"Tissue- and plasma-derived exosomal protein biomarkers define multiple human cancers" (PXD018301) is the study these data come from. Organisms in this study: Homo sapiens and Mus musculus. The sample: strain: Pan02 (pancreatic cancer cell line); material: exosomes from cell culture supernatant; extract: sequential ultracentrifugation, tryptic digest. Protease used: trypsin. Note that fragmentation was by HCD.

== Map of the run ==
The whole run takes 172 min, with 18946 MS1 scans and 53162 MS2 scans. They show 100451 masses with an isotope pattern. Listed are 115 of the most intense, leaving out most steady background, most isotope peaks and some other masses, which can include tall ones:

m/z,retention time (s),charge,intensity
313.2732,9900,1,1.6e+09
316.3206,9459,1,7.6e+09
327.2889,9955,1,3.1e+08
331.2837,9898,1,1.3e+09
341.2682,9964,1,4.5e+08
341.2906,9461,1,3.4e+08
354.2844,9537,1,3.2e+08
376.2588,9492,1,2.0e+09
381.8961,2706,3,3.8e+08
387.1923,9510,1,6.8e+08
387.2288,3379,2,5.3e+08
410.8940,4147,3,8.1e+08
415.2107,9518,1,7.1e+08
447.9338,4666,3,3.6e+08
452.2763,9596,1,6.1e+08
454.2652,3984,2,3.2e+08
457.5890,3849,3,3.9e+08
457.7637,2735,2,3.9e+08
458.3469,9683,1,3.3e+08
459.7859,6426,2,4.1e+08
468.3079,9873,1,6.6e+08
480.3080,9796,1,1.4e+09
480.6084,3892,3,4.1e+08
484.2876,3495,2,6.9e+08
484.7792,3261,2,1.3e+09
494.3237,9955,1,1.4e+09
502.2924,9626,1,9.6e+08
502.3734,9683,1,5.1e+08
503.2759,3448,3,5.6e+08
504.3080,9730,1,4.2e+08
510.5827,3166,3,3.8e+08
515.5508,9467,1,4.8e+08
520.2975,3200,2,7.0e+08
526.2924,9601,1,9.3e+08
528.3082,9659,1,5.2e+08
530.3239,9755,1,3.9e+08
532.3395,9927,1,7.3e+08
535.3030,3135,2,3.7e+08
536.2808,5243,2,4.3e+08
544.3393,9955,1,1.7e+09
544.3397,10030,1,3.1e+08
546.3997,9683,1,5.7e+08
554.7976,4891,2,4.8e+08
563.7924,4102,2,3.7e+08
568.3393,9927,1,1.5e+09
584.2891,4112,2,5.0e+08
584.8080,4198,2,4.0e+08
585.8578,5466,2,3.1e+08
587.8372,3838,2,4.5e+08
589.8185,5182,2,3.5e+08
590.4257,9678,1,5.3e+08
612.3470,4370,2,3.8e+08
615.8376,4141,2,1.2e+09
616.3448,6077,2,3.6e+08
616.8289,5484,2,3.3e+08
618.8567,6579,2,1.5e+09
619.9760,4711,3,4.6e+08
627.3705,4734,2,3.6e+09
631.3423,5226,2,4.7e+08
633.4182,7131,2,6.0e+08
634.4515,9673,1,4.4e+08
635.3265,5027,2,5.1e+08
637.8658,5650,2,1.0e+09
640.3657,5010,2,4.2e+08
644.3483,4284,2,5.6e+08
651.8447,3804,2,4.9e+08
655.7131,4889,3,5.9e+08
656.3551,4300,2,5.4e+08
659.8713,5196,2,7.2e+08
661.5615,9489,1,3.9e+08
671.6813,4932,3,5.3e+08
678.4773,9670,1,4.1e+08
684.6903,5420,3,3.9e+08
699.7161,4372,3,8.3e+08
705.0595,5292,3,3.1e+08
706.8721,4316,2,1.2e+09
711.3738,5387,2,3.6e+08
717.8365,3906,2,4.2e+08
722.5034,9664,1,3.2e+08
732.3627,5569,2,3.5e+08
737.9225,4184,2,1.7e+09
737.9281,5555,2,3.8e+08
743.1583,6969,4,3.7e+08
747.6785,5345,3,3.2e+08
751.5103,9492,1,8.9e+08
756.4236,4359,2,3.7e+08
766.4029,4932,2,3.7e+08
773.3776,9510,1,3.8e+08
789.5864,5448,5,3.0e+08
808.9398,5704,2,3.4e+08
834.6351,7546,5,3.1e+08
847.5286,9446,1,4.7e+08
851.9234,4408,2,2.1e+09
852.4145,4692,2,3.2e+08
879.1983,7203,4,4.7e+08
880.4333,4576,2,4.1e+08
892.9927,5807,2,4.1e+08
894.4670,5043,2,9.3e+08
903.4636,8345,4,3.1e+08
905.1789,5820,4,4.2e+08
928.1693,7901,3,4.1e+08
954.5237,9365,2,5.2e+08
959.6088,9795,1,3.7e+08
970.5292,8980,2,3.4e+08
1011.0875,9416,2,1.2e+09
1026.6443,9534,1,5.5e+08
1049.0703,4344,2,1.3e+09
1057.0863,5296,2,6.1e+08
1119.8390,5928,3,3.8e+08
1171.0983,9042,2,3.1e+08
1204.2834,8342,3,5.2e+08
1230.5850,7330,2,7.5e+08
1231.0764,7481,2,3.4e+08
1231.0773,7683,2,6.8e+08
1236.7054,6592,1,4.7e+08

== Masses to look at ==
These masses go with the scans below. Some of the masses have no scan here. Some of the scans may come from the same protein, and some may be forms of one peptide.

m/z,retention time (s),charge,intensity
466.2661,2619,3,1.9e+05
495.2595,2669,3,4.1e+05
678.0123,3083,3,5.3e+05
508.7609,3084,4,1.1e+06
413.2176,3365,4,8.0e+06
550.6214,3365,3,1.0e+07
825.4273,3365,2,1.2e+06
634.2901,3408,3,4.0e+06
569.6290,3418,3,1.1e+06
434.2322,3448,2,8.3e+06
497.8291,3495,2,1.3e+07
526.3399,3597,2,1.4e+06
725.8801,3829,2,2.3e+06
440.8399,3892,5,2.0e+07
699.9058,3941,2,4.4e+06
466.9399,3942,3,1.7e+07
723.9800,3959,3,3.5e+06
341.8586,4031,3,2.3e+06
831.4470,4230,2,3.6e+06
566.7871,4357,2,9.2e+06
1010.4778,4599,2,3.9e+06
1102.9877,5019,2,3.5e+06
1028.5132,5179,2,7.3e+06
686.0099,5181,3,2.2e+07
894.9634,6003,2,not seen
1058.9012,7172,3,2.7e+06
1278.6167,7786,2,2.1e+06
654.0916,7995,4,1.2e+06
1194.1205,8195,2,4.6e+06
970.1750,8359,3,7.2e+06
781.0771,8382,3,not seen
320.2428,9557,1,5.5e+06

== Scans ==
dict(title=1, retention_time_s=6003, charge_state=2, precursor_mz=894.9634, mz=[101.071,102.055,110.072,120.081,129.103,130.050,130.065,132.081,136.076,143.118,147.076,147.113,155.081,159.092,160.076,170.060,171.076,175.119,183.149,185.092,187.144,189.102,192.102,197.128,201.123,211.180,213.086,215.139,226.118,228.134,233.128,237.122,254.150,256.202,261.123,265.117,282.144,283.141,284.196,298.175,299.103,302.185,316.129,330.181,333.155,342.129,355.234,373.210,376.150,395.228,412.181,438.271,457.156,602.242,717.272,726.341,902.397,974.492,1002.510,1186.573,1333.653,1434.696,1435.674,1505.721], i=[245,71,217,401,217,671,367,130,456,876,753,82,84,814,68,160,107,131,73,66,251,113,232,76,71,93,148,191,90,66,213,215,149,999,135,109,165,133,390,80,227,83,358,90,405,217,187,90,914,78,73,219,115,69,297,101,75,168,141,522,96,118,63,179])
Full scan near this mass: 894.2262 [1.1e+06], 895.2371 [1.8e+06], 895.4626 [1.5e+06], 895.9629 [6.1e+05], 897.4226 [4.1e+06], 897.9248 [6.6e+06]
What each peak is: 256.202: a2 | 143.118: a1 | 1186.573: y10 | 136.076: imm. Y | 120.081: imm. F | 284.196: b2 | 438.271: b4-H2O | 355.234: b3 | 1505.721: y13 | 974.492: y8 | 175.119: y1 | 1434.696: y12 | 1333.653: y11
Possible sequences:
1. (+57.02)-LIATFPDTLTYSAYR	very low
Source protein: Integrin alpha-6 (Itga6, Q61739), if the peptide is right

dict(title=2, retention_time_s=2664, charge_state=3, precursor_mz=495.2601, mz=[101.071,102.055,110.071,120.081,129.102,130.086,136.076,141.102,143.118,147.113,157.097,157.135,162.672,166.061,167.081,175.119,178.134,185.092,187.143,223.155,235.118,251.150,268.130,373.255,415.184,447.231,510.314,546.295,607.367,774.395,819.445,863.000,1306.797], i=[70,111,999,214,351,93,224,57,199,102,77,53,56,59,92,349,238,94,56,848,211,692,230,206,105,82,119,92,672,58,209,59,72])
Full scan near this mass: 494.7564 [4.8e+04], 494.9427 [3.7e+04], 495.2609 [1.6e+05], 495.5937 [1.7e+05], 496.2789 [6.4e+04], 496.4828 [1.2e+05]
What each peak is: 110.071: imm. H | 223.155: a2 | 251.150: b2 | 607.367: y5 | 175.119: y1 | 235.118: int PH | 819.445: y7 | 373.255: y3 | 510.314: y4 | 102.055: imm. E | 415.184: int PSTE | 185.092: int PS | 167.081: int PS-H2O | 157.097: int PS-CO
Possible sequences:
1. HLPSTEPDPHVVR	fairly high
Source protein: Heterogeneous nuclear ribonucleoprotein U-like protein 1 (Hnrnpul1, Q8VDM6)

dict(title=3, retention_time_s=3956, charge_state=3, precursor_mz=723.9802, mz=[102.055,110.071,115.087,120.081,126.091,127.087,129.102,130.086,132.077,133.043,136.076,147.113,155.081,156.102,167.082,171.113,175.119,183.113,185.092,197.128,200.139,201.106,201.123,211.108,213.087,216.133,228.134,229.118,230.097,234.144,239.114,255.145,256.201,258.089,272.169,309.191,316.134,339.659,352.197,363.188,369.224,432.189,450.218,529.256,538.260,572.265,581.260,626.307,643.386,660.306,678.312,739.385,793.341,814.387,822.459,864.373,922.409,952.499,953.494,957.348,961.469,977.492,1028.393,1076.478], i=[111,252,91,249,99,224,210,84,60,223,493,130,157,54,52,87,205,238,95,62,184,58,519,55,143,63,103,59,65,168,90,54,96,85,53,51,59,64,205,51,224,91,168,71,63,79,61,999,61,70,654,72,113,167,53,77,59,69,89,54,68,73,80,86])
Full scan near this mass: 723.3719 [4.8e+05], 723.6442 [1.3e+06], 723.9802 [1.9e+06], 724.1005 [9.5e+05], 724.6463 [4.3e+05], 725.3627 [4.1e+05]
What each peak is: 678.312: y6 | 120.081: imm. F | 127.087: a2 | 133.043: imm. C(cam) | 129.102: y1-H2O | 234.144: y2 | 450.218: y4 | 814.387: b7 | 155.081: b2 | 147.113: y1 | 793.341: y7 | 102.055: imm. E | 1076.478: b9 | 130.086: y1-NH3 | 572.265: b5 | 864.373: y8 | 660.306: y6-H2O | 339.659: y6++ | 216.133: y2-H2O | 581.260: y5 | 316.134: int PMS | 363.188: y3
Possible sequences:
1. GPC(+57.02)TRIEFDNDADPMSESK at M+1	high
Source protein: Integrin alpha-6 (Itga6, Q61739)

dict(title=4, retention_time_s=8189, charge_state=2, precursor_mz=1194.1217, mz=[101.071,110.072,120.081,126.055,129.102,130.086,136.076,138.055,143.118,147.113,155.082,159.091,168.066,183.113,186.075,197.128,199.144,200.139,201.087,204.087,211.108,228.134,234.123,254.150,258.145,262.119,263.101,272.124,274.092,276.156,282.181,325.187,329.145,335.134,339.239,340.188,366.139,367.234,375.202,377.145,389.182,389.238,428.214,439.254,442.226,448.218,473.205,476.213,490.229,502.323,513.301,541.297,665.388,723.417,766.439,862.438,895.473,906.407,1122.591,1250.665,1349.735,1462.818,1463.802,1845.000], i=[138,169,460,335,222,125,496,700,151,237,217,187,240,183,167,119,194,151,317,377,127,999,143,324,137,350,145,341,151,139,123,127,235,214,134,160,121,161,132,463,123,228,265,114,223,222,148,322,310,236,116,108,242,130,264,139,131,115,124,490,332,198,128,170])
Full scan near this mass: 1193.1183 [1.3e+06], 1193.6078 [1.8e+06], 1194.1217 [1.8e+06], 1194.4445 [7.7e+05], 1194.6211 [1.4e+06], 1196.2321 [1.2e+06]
What each peak is: none
Possible sequences: unidentified

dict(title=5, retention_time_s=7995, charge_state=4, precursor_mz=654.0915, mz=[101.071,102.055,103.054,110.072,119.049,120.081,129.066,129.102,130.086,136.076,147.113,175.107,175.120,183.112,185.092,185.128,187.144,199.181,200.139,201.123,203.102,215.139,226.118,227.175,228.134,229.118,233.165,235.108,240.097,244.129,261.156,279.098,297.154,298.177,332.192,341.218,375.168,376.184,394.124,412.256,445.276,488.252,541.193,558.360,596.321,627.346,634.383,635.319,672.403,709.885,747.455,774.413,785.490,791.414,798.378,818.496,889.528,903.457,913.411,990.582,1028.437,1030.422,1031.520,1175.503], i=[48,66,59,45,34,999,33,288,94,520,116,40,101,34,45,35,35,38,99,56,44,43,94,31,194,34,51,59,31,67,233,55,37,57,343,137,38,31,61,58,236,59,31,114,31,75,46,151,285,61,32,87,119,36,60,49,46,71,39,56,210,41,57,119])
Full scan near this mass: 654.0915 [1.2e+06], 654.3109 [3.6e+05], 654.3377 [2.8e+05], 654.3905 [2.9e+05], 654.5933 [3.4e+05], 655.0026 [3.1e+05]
What each peak is: 120.081: imm. F | 136.076: imm. Y | 672.403: y5 | 228.134: int GAV | 341.218: int INI | 175.120: y1 | 774.413: b6 | 627.346: b5 | 903.457: b7 | 102.055: imm. E | 709.885: y12++ | 1031.520: b8 | 201.123: a2 | 101.071: imm. Q | 791.414: y13++ | 229.118: b2 | 596.321: y9++
Possible sequences:
1. DLRELFEQYGAVYEINILRDR at M+1	fairly high
Source protein: CUGBP Elav-like family member 1 (Celf1, P28659)

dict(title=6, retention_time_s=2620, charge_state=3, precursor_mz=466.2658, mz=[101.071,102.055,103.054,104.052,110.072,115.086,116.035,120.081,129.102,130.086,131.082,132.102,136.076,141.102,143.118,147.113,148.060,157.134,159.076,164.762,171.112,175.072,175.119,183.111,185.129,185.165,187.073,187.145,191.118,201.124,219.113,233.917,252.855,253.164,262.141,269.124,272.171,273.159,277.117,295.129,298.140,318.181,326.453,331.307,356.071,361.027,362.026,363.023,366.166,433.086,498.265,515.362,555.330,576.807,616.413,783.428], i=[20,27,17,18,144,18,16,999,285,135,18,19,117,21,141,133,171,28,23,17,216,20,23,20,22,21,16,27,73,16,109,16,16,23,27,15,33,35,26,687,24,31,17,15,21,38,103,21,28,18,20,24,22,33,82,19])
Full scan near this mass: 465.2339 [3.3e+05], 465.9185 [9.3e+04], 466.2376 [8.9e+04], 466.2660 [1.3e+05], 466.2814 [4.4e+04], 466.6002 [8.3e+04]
What each peak is: none
Possible sequences: no confident match

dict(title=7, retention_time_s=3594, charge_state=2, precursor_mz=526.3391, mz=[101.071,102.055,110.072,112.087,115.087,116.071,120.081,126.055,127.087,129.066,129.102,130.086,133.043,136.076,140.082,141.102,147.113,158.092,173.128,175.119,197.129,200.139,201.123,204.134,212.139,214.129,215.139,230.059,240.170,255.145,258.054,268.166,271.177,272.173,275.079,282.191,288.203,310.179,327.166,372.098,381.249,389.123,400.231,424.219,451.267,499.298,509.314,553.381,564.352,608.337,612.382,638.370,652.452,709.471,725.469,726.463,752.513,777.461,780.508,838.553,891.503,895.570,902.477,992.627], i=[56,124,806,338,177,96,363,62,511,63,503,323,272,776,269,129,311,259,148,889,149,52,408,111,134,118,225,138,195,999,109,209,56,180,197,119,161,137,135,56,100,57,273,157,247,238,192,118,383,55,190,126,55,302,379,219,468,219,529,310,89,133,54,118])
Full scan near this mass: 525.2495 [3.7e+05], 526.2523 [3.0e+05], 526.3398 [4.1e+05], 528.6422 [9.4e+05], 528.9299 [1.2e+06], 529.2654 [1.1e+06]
What each peak is: 255.145: y2-NH3 | 175.119: y1 | 780.508: b7 | 752.513: a7 | 725.469: y7 | 112.087: imm. R-NH3 | 838.553: y8 | 709.471: b6 | 400.231: y4 | 158.092: y1-NH3 | 499.298: y5 | 612.382: y6 | 272.173: y2 | 214.129: b1 | 553.381: b4 | 652.452: b5
Possible sequences:
1. (+57.02)-RLLLVGAPR	fairly high
Source protein: Integrin alpha-6 (Itga6, Q61739)

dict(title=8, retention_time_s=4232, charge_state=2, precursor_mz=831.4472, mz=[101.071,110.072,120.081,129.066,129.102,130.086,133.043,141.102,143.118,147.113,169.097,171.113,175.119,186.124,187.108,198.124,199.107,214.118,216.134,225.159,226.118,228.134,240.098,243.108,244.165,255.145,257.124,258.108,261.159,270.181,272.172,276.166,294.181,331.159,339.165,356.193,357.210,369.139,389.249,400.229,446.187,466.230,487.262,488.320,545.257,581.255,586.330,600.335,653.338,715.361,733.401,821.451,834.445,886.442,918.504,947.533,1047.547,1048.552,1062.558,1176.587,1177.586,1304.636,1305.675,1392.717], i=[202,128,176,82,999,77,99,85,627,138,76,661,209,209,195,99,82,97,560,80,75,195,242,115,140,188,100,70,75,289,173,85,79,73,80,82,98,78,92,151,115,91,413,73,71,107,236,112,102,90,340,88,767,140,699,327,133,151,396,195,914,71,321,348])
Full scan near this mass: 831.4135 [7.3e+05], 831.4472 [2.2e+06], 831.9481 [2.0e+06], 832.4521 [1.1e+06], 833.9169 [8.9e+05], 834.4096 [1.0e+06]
What each peak is: 1177.586: y11 | 834.445: y8 | 171.113: b2 | 143.118: a2 | 216.134: int SK | 487.262: y5 | 1062.558: y10 | 1392.717: y13 | 733.401: y7 | 947.533: y9 | 1305.675: y12 | 270.181: b3 | 586.330: y6 | 175.119: y1 | 101.071: int GA-CO | 187.108: int VS | 255.145: y2-NH3 | 120.081: imm. F | 272.172: y2 | 400.229: y4 | 446.187: int SKDD | 600.335: b6 | 653.338: y12++ | 198.124: int SK-H2O | 357.210: b4 | 715.361: b7 | 141.102: int AP-CO | 129.066: int GA | 169.097: int AP | 226.118: int GAP | 331.159: int SKD
Possible sequences:
1. GIVSKDDITFVSGAPR	high
Source protein: Integrin alpha-6 (Itga6, Q61739)

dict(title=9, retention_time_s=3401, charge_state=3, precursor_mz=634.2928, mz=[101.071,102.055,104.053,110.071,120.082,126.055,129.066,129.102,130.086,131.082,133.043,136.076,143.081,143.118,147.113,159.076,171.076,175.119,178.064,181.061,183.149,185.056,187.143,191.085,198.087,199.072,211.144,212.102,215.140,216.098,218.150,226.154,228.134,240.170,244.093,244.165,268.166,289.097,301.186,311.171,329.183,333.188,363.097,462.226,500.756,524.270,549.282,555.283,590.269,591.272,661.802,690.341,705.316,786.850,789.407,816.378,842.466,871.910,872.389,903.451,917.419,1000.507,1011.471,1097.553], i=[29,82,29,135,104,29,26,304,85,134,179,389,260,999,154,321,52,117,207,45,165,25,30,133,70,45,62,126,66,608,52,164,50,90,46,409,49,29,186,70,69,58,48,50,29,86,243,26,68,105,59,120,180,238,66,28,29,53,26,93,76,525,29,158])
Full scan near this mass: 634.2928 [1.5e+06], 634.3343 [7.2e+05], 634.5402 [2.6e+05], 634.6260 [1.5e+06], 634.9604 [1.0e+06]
What each peak is: 216.098: b3 | 136.076: imm. Y | 159.076: b2 | 786.850: y13++ | 301.186: a4 | 705.316: y12++ | 133.043: imm. C(cam) | 131.082: a2 | 175.119: y1 | 524.270: y9++ | 917.419: y8-NH3 | 198.087: b3-H2O | 311.171: b4-H2O | 329.183: b4 | 590.269: y5 | 661.802: y11++ | 871.910: y15++ | 228.134: int GGL | 363.097: int SC(+57.02)D | 816.378: y7-NH3
Possible sequences:
1. TGGLYSC(+57.02)DITSRGPC(+57.02)TR	high
Source protein: Integrin alpha-6 (Itga6, Q61739)

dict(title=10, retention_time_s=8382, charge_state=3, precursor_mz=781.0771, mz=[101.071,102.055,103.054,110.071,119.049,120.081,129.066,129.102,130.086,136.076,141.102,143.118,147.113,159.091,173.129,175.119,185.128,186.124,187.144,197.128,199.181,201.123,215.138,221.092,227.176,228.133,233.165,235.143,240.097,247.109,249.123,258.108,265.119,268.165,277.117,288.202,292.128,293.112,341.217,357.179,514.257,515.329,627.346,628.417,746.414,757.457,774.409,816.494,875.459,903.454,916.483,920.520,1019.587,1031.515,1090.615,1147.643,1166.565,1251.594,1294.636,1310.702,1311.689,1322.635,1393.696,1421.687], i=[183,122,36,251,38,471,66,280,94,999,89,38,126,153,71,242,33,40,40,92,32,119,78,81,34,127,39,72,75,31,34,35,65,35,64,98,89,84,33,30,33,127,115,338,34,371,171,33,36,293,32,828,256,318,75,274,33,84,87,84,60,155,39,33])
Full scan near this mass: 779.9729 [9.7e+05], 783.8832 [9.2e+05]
What each peak is: 136.076: imm. Y | 920.520: y7 | 120.081: imm. F | 757.457: y6 | 628.417: y5 | 1031.515: b8 | 903.454: b7 | 1147.643: y10 | 1019.587: y8 | 175.119: y1 | 101.071: imm. Q | 774.409: b6 | 1322.635: b11 | 228.133: int IN | 515.329: y4 | 102.055: imm. E | 201.123: a2 | 627.346: b5 | 288.202: y2 | 292.128: int QY | 1294.636: a11 | 293.112: int YE | 1251.594: b10 | 1310.702: y11 | 221.092: int YG | 240.097: int EQ-H2O | 1090.615: y9 | 129.066: int GA | 265.119: int YE-CO | 277.117: int FE | 875.459: a7 | 258.108: int EQ | 227.176: int IL | 249.123: b4-NH3++ | 746.414: a6 | 514.257: b4 | 341.217: int INI | 1421.687: b12 | 199.181: int IL-CO | 357.179: int EIN
Possible sequences:
1. DLRELFEQYGAVYEINILR	high
Source protein: CUGBP Elav-like family member 1 (Celf1, P28659)

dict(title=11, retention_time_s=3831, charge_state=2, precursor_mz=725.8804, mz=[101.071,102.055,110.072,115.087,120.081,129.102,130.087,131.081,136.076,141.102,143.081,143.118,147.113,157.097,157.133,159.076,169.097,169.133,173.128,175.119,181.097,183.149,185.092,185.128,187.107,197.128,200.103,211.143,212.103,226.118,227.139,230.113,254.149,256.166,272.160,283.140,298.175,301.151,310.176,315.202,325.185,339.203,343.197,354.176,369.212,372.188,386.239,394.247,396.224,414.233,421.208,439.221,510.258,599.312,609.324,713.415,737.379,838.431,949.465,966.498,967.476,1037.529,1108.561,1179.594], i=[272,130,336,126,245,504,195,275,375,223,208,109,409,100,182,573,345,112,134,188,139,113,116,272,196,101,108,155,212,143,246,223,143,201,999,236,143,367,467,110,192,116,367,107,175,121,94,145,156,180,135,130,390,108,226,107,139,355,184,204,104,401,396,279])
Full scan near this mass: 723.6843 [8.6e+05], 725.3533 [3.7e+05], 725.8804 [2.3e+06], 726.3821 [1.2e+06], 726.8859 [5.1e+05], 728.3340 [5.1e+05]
What each peak is: 272.160: b3 | 159.076: b2 | 129.102: y1-H2O | 310.176: y2 | 147.113: y1 | 1037.529: y9 | 1108.561: y10 | 510.258: y4 | 136.076: imm. Y | 343.197: b4 | 301.151: int AQT | 838.431: y7 | 1179.594: y11 | 131.081: a2 | 185.128: int AL | 101.071: imm. Q | 283.140: int AQT-H2O | 609.324: y5 | 230.113: int QT | 212.103: int QT-H2O | 143.081: int AA | 966.498: y8 | 256.166: int ALA | 130.087: y1-NH3 | 325.185: b4-H2O | 949.465: y8-NH3 | 157.133: int AL-CO | 414.233: b5 | 396.224: b5-H2O | 254.149: b3-H2O | 737.379: y6 | 421.208: y3-H2O | 439.221: y3 | 102.055: imm. E | 115.087: int AA-CO | 372.188: int AAQT | 315.202: a4 | 200.103: int AQ | 386.239: a5
Possible sequences:
1. SALAAAQTQVAEYK	high
Source protein: Golgi integral membrane protein 4 (Golim4, D3YVW2)

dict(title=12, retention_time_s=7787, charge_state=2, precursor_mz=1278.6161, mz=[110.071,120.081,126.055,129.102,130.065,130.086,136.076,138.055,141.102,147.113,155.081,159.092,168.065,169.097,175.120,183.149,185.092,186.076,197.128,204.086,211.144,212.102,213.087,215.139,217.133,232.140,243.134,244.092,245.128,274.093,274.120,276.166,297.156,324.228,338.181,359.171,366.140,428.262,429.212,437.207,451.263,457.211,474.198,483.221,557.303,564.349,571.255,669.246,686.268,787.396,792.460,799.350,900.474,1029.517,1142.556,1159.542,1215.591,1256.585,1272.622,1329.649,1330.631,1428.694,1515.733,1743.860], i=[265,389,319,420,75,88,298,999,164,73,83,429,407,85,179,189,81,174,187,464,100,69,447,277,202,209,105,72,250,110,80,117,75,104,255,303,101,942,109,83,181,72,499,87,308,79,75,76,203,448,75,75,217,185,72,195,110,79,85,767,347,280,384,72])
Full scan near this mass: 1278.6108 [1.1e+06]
What each peak is: 428.262: y4 | 1329.649: y12 | 474.198: int DPFN | 787.396: y7 | 159.092: imm. W | 120.081: imm. F | 1515.733: y14 | 557.303: y5 | 359.171: int PFN | 1428.694: y13 | 215.139: a2 | 900.474: y8 | 232.140: y2 | 1029.517: y9 | 175.120: y1 | 1215.591: y10 | 429.212: int WEI | 243.134: b2 | 1272.622: y11 | 437.207: b4-H2O | 457.211: int PDPF | 1743.860: y16
Possible sequences:
1. ELPDPFNDLSVGGWEITEEPVGR	high
Source protein: Tectonin beta-propeller repeat-containing protein 1 (Tecpr1, Q80VP0)

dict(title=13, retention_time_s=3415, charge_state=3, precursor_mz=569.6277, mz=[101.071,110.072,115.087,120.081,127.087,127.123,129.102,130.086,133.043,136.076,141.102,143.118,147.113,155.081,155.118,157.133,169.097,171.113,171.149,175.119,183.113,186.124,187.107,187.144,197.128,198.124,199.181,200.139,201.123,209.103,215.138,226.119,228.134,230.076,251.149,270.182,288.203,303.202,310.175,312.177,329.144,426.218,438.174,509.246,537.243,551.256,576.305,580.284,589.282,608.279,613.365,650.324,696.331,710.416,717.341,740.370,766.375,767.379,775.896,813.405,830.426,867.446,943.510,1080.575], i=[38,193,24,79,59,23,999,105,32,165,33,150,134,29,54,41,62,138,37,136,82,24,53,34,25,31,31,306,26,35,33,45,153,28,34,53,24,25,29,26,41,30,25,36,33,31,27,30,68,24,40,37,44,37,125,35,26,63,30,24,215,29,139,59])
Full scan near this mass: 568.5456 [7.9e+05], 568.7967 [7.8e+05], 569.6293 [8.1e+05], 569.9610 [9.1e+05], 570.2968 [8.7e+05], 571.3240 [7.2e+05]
What each peak is: 129.102: a1 | 200.139: a2 | 830.426: y6 | 110.072: imm. H | 136.076: imm. Y | 228.134: b2 | 143.118: int AV-CO | 943.510: y7 | 171.113: int AV | 175.119: y1 | 717.341: y5 | 589.282: y4 | 767.379: y13-NH3++ | 1080.575: y8 | 329.144: int VND | 101.071: imm. Q | 740.370: y12++ | 209.103: int AH | 251.149: int HL | 426.218: y3 | 775.896: y13++ | 230.076: int ND | 576.305: y9++ | 312.177: y2 | 438.174: int NDAH | 813.405: y6-NH3
Possible sequences:
1. (+57.02)-VAVNDAHLLQYNHR	fairly high
Source protein: Galectin-3 (Lgals3, P16110)

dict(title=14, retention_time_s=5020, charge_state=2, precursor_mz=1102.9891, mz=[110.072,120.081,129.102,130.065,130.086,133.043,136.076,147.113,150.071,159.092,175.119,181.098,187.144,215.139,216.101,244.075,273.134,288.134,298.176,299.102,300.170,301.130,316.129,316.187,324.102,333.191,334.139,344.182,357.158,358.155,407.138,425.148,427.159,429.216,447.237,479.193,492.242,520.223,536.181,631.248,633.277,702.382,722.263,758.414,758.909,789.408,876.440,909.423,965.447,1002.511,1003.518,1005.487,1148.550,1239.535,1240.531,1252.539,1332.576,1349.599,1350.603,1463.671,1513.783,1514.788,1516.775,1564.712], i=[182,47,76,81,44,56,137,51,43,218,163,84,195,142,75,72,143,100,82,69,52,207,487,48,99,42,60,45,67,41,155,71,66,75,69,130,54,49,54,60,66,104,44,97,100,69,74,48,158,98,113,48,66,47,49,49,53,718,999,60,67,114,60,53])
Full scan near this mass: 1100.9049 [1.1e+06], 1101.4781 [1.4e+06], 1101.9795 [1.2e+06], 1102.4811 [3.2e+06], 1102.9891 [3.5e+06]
What each peak is: 159.092: imm. W | 301.130: b2 | 110.072: imm. H | 965.447: y9 | 273.134: a2 | 136.076: imm. Y | 129.102: y1-H2O | 447.237: y4 | 633.277: b5 | 492.242: int LYQS | 147.113: y1 | 1240.531: b10 iso1 | 909.423: b7 | 120.081: imm. F | 1239.535: b10 | 130.086: y1-NH3 | 333.191: y2
Possible sequences:
1. HYGFQLYQSDPSGNYGGWK at M+1	low
2. HYGFQLYQ(+0.98)SDPSGNYGGWK	low
Deamidation and a 13C precursor both add about 1 Da.
Source protein: Proteasome subunit alpha type-4 (Psma4, Q9R1P0)

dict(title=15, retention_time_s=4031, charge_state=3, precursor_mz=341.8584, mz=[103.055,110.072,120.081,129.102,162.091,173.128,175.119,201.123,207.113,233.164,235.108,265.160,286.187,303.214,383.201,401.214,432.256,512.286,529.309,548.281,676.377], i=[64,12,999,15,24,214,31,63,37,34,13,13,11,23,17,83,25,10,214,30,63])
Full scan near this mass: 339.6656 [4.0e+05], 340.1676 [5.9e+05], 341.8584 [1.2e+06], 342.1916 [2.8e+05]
What each peak is: 120.081: imm. F | 529.309: y4 | 173.128: int SL-CO | 676.377: y5 | 201.123: int SL | 207.113: a2 | 432.256: y3 | 303.214: y2 | 383.201: int PER | 129.102: y1-H2O | 235.108: b2 | 265.160: y4++ | 286.187: y2-NH3 | 512.286: y4-NH3
Possible sequences:
1. FSLFPERK	high
Source protein: Integrin alpha-6 (Itga6, Q61739)

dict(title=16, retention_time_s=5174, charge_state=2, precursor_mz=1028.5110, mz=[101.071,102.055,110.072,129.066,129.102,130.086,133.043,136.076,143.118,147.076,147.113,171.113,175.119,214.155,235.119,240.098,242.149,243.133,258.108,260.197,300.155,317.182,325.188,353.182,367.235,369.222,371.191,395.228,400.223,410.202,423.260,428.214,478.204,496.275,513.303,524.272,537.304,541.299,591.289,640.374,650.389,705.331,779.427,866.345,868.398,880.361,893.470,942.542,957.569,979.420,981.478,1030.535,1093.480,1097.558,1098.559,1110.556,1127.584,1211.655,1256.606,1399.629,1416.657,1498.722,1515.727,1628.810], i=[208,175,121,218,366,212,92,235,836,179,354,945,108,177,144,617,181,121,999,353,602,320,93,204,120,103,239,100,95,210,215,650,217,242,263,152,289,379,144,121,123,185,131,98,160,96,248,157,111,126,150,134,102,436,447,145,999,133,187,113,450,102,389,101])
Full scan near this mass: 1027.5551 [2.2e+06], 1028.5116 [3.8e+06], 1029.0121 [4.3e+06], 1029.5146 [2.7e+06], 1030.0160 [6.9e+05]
What each peak is: 258.108: int EQ | 1127.584: y9 | 171.113: b2 | 143.118: a2 | 428.214: b4 | 240.098: int EQ-H2O | 300.155: b3 | 1416.657: y11 | 1515.727: y12 | 541.299: b5 | 129.102: y1-H2O | 147.113: y1 | 260.197: y2 | 537.304: y4 | 513.303: a5 | 893.470: y7 | 371.191: int LEQ | 136.076: imm. Y | 478.204: int EPHN | 423.260: y3 | 130.086: y1-NH3 | 410.202: b4-H2O | 101.071: imm. Q | 353.182: int LEQ-H2O | 705.331: int PHNEIN | 242.149: int QI | 214.155: int QI-CO | 102.055: imm. E | 524.272: b5-NH3 | 1110.556: y9-NH3 | 591.289: int PHNEI | 235.119: int PH | 1030.535: y8 | 779.427: y6 | 650.389: y5 | 243.133: int LE | 110.072: imm. H | 1399.629: y11-NH3 | 1628.810: y13 | 133.043: imm. C(cam)
Possible sequences:
1. GLEQIVC(+57.02)EPHNEINYLK	high
Source protein: Integrin alpha-6 (Itga6, Q61739)

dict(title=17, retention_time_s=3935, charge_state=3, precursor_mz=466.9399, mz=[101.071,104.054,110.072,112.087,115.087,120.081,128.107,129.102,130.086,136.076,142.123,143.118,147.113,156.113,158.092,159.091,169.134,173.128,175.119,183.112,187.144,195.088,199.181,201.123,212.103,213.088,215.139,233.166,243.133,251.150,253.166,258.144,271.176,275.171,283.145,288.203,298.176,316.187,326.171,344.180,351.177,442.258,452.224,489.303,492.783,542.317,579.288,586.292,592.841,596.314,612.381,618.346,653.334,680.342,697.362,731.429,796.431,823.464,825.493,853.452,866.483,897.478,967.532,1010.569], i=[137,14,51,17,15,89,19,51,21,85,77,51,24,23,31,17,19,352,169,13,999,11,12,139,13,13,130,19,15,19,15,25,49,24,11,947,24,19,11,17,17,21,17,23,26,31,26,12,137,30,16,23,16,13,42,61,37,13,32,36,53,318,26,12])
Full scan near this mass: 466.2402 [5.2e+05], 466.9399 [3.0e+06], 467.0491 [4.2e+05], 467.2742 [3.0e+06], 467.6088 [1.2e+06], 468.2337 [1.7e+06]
What each peak is: 187.144: a2 | 288.203: y2 | 173.128: int TV-CO | 175.119: y1 | 201.123: int TV | 592.841: y10++ | 215.139: b2 | 271.176: y2-NH3 | 542.317: y9++ | 158.092: y1-NH3 | 596.314: int PNRID | 492.783: y8++ | 967.532: y8-NH3 | 298.176: b3-H2O | 442.258: b8++ | 316.187: b3 | 112.087: imm. R-NH3 | 212.103: int PN | 183.112: int TV-H2O
Possible sequences:
1. TITVTPNRIDLR	high
Source protein: Integrin alpha-6 (Itga6, Q61739)

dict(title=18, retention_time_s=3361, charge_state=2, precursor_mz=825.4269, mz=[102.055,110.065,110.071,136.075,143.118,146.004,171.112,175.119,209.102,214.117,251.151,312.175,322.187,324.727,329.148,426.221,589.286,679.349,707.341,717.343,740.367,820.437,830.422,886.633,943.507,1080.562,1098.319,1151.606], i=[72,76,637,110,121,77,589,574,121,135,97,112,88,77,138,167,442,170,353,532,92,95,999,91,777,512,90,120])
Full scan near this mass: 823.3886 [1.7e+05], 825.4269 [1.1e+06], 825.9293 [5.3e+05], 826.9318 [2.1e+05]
Compared with scan 13, the neutral mass is about 57.02 Da lighter. The peaks in common include scan 13's y2, y3, y4, y5, y6, y7, y8 and y12++. Moved by the same mass: that scan's b2 to 171.112.
What each peak is: 830.422: y6 | 943.507: y7 | 110.071: imm. H | 171.112: b2 | 175.119: y1 | 717.343: y5 | 1080.562: y8 | 589.286: y4 | 707.341: b7 | 679.349: a7 | 426.221: y3 | 329.148: int VND | 214.117: int VN | 209.102: int AH | 143.118: a2 | 1151.606: y9 | 312.175: y2 | 136.075: imm. Y | 251.151: int HL | 820.437: b8 | 740.367: y12++ | 322.187: int AHL
Possible sequences:
1. VAVNDAHLLQYNHR	high
Source protein: Galectin-3 (Lgals3, P16110)

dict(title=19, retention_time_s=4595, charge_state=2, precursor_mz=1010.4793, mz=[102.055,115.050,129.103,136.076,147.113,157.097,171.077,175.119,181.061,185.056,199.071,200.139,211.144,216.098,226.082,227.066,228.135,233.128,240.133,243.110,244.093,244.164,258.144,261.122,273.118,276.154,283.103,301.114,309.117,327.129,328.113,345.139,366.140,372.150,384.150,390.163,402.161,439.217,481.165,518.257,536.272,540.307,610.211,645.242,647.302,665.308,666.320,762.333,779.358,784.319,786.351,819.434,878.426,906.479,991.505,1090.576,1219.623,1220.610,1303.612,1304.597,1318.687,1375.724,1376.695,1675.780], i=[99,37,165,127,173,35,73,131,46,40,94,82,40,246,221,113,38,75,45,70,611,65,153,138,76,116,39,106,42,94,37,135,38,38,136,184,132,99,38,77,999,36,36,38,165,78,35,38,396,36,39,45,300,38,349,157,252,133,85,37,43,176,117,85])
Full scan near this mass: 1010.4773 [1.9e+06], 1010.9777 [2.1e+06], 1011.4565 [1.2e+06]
What each peak is: 536.272: y4 | 244.093: b2 | 779.358: y6 | 991.505: y8 | 878.426: y7 | 1219.623: y10 | 216.098: a2 | 226.082: b2-H2O | 390.163: int EPY | 1375.724: y12 | 147.113: y1 | 129.103: y1-H2O | 647.302: y5-H2O | 1090.576: y9 | 258.144: y2-H2O | 261.122: int PY | 384.150: b4-H2O | 345.139: b3 | 402.161: b4 | 136.076: imm. Y | 276.154: y2 | 227.066: b2-NH3 | 301.114: int GGGE | 102.055: imm. E | 439.217: y3 | 327.129: b3-H2O | 665.308: y5 | 518.257: y4-H2O | 273.118: int TGGG | 233.128: int PY-CO | 1318.687: y11 | 645.242: b7 | 762.333: y6-NH3 | 115.050: int GG | 328.113: b3-NH3 | 784.319: b9-NH3 | 157.097: int GV
Possible sequences:
1. NETGGGEGVEVLVNEPYEK	high
Source protein: Phosphatidylinositol transfer protein alpha isoform (Pitpna, P53810)

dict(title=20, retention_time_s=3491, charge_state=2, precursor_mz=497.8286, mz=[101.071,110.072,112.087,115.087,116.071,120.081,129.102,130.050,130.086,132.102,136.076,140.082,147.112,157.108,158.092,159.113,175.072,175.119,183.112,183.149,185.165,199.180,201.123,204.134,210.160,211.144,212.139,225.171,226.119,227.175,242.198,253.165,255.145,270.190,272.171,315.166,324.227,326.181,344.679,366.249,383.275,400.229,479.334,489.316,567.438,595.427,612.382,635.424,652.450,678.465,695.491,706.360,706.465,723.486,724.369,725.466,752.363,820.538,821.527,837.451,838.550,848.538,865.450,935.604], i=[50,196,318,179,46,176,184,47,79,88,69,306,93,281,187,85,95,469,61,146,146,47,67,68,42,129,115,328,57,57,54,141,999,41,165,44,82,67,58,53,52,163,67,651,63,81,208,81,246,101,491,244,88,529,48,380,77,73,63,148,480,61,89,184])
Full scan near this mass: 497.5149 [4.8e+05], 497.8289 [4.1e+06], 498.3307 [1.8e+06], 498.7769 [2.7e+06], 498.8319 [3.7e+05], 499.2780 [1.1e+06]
Against scan 7, this peptide measures about 57.02 Da lighter. The peaks in common include that scan's y1, y2, y4, y6, y7 and y8. Shifted by that mass: that scan's b5 to 595.427, b6 to 652.450, b7 to 723.486.
What each peak is: 255.145: y2-NH3 | 489.316: prec-NH3++ | 723.486: b7 | 695.491: a7 | 838.550: y8 | 175.119: y1 | 725.466: y7 | 112.087: imm. R-NH3 | 157.108: y1-H2O | 652.450: b6 | 612.382: y6 | 158.092: y1-NH3 | 272.171: y2 | 400.229: y4 | 253.165: b2-NH3 | 706.465: b7-NH3 | 595.427: b5 | 635.424: b6-NH3 | 820.538: b8 | 479.334: b4-NH3 | 326.181: y3-NH3 | 821.527: y8-NH3 | 226.119: int GAP | 227.175: int LL | 242.198: a2 | 366.249: b3-NH3 | 383.275: b3 | 199.180: int LL-CO | 270.190: b2
Possible sequences:
1. RLLLVGAPR	high
Source protein: Integrin alpha-6 (Itga6, Q61739)

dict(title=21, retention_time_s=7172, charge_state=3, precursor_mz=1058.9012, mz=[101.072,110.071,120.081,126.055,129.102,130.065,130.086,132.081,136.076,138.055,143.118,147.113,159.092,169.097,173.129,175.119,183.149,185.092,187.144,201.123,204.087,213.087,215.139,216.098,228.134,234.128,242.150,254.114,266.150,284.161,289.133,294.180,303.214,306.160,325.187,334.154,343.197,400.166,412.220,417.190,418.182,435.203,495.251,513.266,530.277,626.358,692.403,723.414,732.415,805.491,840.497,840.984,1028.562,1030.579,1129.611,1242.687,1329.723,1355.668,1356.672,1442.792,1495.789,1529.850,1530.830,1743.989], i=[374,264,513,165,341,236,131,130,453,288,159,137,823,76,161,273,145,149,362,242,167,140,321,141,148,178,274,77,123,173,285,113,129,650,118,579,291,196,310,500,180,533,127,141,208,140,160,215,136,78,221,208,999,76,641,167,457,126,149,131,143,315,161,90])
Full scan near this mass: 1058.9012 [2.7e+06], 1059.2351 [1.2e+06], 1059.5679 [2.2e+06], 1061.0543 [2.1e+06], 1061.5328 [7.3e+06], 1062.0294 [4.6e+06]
What each peak is: 1028.562: y9 | 159.092: imm. W | 306.160: a2 | 1129.611: y10 | 334.154: b2 | 435.203: b3 | 120.081: imm. F | 417.190: b3-H2O | 1329.723: y12 | 101.072: imm. Q | 187.144: int TI-CO | 129.102: y1-H2O | 215.139: int TI | 1529.850: y14 | 412.220: int PSVQ | 343.197: int TIQ | 242.150: int IQ | 201.123: int LS | 530.277: b4-H2O | 284.161: int PSV | 1242.687: y11 | 173.129: int LS-CO | 185.092: int SP | 228.134: int VQ | 216.098: int QS | 513.266: int PSVQT | 147.113: y1 | 732.415: y6 | 130.086: y1-NH3 | 303.214: y2 | 266.150: int PSV-H2O | 325.187: int TIQ-H2O | 1743.989: y16 | 169.097: int PA
Possible sequences:
1. WFTIQSGLSPSVQTLSLSITPAQTAAWRK	fairly high
Source protein: Tectonin beta-propeller repeat-containing protein 1 (Tecpr1, Q80VP0)

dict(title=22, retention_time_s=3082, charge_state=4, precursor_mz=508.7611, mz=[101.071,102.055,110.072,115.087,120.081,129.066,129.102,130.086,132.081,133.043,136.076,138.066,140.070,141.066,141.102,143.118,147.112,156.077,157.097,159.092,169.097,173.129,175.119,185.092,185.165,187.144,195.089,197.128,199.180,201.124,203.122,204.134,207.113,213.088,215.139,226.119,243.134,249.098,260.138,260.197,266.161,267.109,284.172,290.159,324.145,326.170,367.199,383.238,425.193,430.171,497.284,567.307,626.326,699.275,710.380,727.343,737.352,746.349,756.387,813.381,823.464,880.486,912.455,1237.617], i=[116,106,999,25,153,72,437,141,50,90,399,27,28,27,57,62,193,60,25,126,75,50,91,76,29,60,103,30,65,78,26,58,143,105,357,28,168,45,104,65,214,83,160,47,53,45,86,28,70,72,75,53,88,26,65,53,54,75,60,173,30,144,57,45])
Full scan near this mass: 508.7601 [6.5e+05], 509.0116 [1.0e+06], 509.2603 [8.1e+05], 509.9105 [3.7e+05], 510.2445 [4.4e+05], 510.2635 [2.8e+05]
What each peak is: 110.072: imm. H | 129.102: y1-H2O | 215.139: a2 | 266.161: y2-H2O | 147.112: y1 | 243.134: b2 | 284.172: y2 | 130.086: y1-NH3 | 159.092: imm. W | 101.071: imm. Q | 102.055: imm. E | 626.326: y5 | 497.284: y4 | 425.193: int TWH | 912.455: y8 | 737.352: y6-NH3 | 326.170: b3-H2O | 1237.617: y11 | 383.238: y3
Possible sequences:
1. IETWHKPDLGTQENVHK	high
Source protein: Phosphatidylinositol transfer protein alpha isoform (Pitpna, P53810)

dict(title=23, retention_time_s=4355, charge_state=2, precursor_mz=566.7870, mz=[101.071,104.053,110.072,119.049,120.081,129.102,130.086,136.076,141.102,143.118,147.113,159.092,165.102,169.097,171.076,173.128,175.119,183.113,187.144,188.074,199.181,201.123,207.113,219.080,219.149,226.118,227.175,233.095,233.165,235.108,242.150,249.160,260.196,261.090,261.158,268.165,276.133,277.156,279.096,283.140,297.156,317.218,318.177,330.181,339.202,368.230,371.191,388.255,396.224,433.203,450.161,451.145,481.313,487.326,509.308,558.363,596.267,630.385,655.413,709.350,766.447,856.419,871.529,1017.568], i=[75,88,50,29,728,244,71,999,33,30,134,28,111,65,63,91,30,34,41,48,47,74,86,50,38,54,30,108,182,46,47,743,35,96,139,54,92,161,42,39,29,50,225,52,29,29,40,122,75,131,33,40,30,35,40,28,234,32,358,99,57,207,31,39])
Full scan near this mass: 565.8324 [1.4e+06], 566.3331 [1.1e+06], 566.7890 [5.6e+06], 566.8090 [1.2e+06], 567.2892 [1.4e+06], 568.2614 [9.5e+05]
What each peak is: 136.076: imm. Y | 249.160: a2 | 120.081: imm. F | 129.102: y1-H2O | 596.267: y5 | 318.177: y3 | 856.419: y7 | 277.156: b2 | 261.158: y2 | 147.113: y1 | 433.203: y4 | 709.350: y6 | 396.224: a3 | 130.086: y1-NH3 | 279.096: int YD | 450.161: int YDGN
Possible sequences:
1. YIFIYDGNK	high
Source protein: Leukocyte surface antigen CD47 (Cd47, Q61735)

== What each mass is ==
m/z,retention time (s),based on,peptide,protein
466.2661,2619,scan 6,unlabelled,-
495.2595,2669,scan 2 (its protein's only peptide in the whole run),HLPSTEPDPHVVR,Hnrnpul1 (rests on one peptide)
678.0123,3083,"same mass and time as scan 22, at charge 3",IETWHKPDLGTQENVHK,Pitpna
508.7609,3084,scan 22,IETWHKPDLGTQENVHK,Pitpna
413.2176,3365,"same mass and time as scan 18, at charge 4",VAVNDAHLLQYNHR,Lgals3
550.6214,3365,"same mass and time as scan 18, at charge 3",VAVNDAHLLQYNHR,Lgals3
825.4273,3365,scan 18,VAVNDAHLLQYNHR,Lgals3
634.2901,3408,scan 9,TGGLYSC(+57.02)DITSRGPC(+57.02)TR,Itga6
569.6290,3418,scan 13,(+57.02)-VAVNDAHLLQYNHR,Lgals3
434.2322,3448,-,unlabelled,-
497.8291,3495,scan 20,RLLLVGAPR,Itga6
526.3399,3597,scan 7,(+57.02)-RLLLVGAPR,Itga6
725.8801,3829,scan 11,SALAAAQTQVAEYK,Golim4
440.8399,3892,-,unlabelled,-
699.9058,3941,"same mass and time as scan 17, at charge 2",TITVTPNRIDLR,Itga6
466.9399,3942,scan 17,TITVTPNRIDLR,Itga6
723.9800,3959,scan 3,GPC(+57.02)TRIEFDNDADPMSESK at M+1,Itga6
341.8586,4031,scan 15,FSLFPERK,Itga6
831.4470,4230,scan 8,GIVSKDDITFVSGAPR,Itga6
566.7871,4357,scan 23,YIFIYDGNK,Cd47
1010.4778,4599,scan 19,NETGGGEGVEVLVNEPYEK,Pitpna
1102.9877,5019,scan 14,HYGFQLYQSDPSGNYGGWK at M+1 (uncertain),Psma4
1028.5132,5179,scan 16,GLEQIVC(+57.02)EPHNEINYLK,Itga6
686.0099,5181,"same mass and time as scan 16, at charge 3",GLEQIVC(+57.02)EPHNEINYLK,Itga6
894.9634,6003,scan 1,(+57.02)-LIATFPDTLTYSAYR (only a guess),"Itga6, if the peptide is right"
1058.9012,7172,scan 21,WFTIQSGLSPSVQTLSLSITPAQTAAWRK,Tecpr1
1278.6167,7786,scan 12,ELPDPFNDLSVGGWEITEEPVGR,Tecpr1
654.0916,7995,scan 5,DLRELFEQYGAVYEINILRDR at M+1,Celf1
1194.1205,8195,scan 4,unlabelled,-
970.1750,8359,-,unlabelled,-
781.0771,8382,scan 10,DLRELFEQYGAVYEINILR,Celf1
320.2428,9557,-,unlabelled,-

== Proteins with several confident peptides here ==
- Scans 3, 7, 8, 9, 15, 16, 17 and 20: 7 peptides of Integrin alpha-6 (Itga6, Q61739). These scans cover residues 60-68, 80-110, 267-282, 473-484, 875-891 and 915-922 of its 1091 residues. Scan 1 may belong here too.
- Scans 5 and 10: 2 peptides of CUGBP Elav-like family member 1 (Celf1, P28659). These scans cover residues 31-51 of its 486 residues.
- Scans 12 and 21: 2 peptides of Tectonin beta-propeller repeat-containing protein 1 (Tecpr1, Q80VP0). These scans cover residues 186-208 and 557-585 of its 1166 residues.
- Scans 19 and 22: 2 peptides of Phosphatidylinositol transfer protein alpha isoform (Pitpna, P53810). These scans cover residues 32-50 and 112-128 of its 271 residues.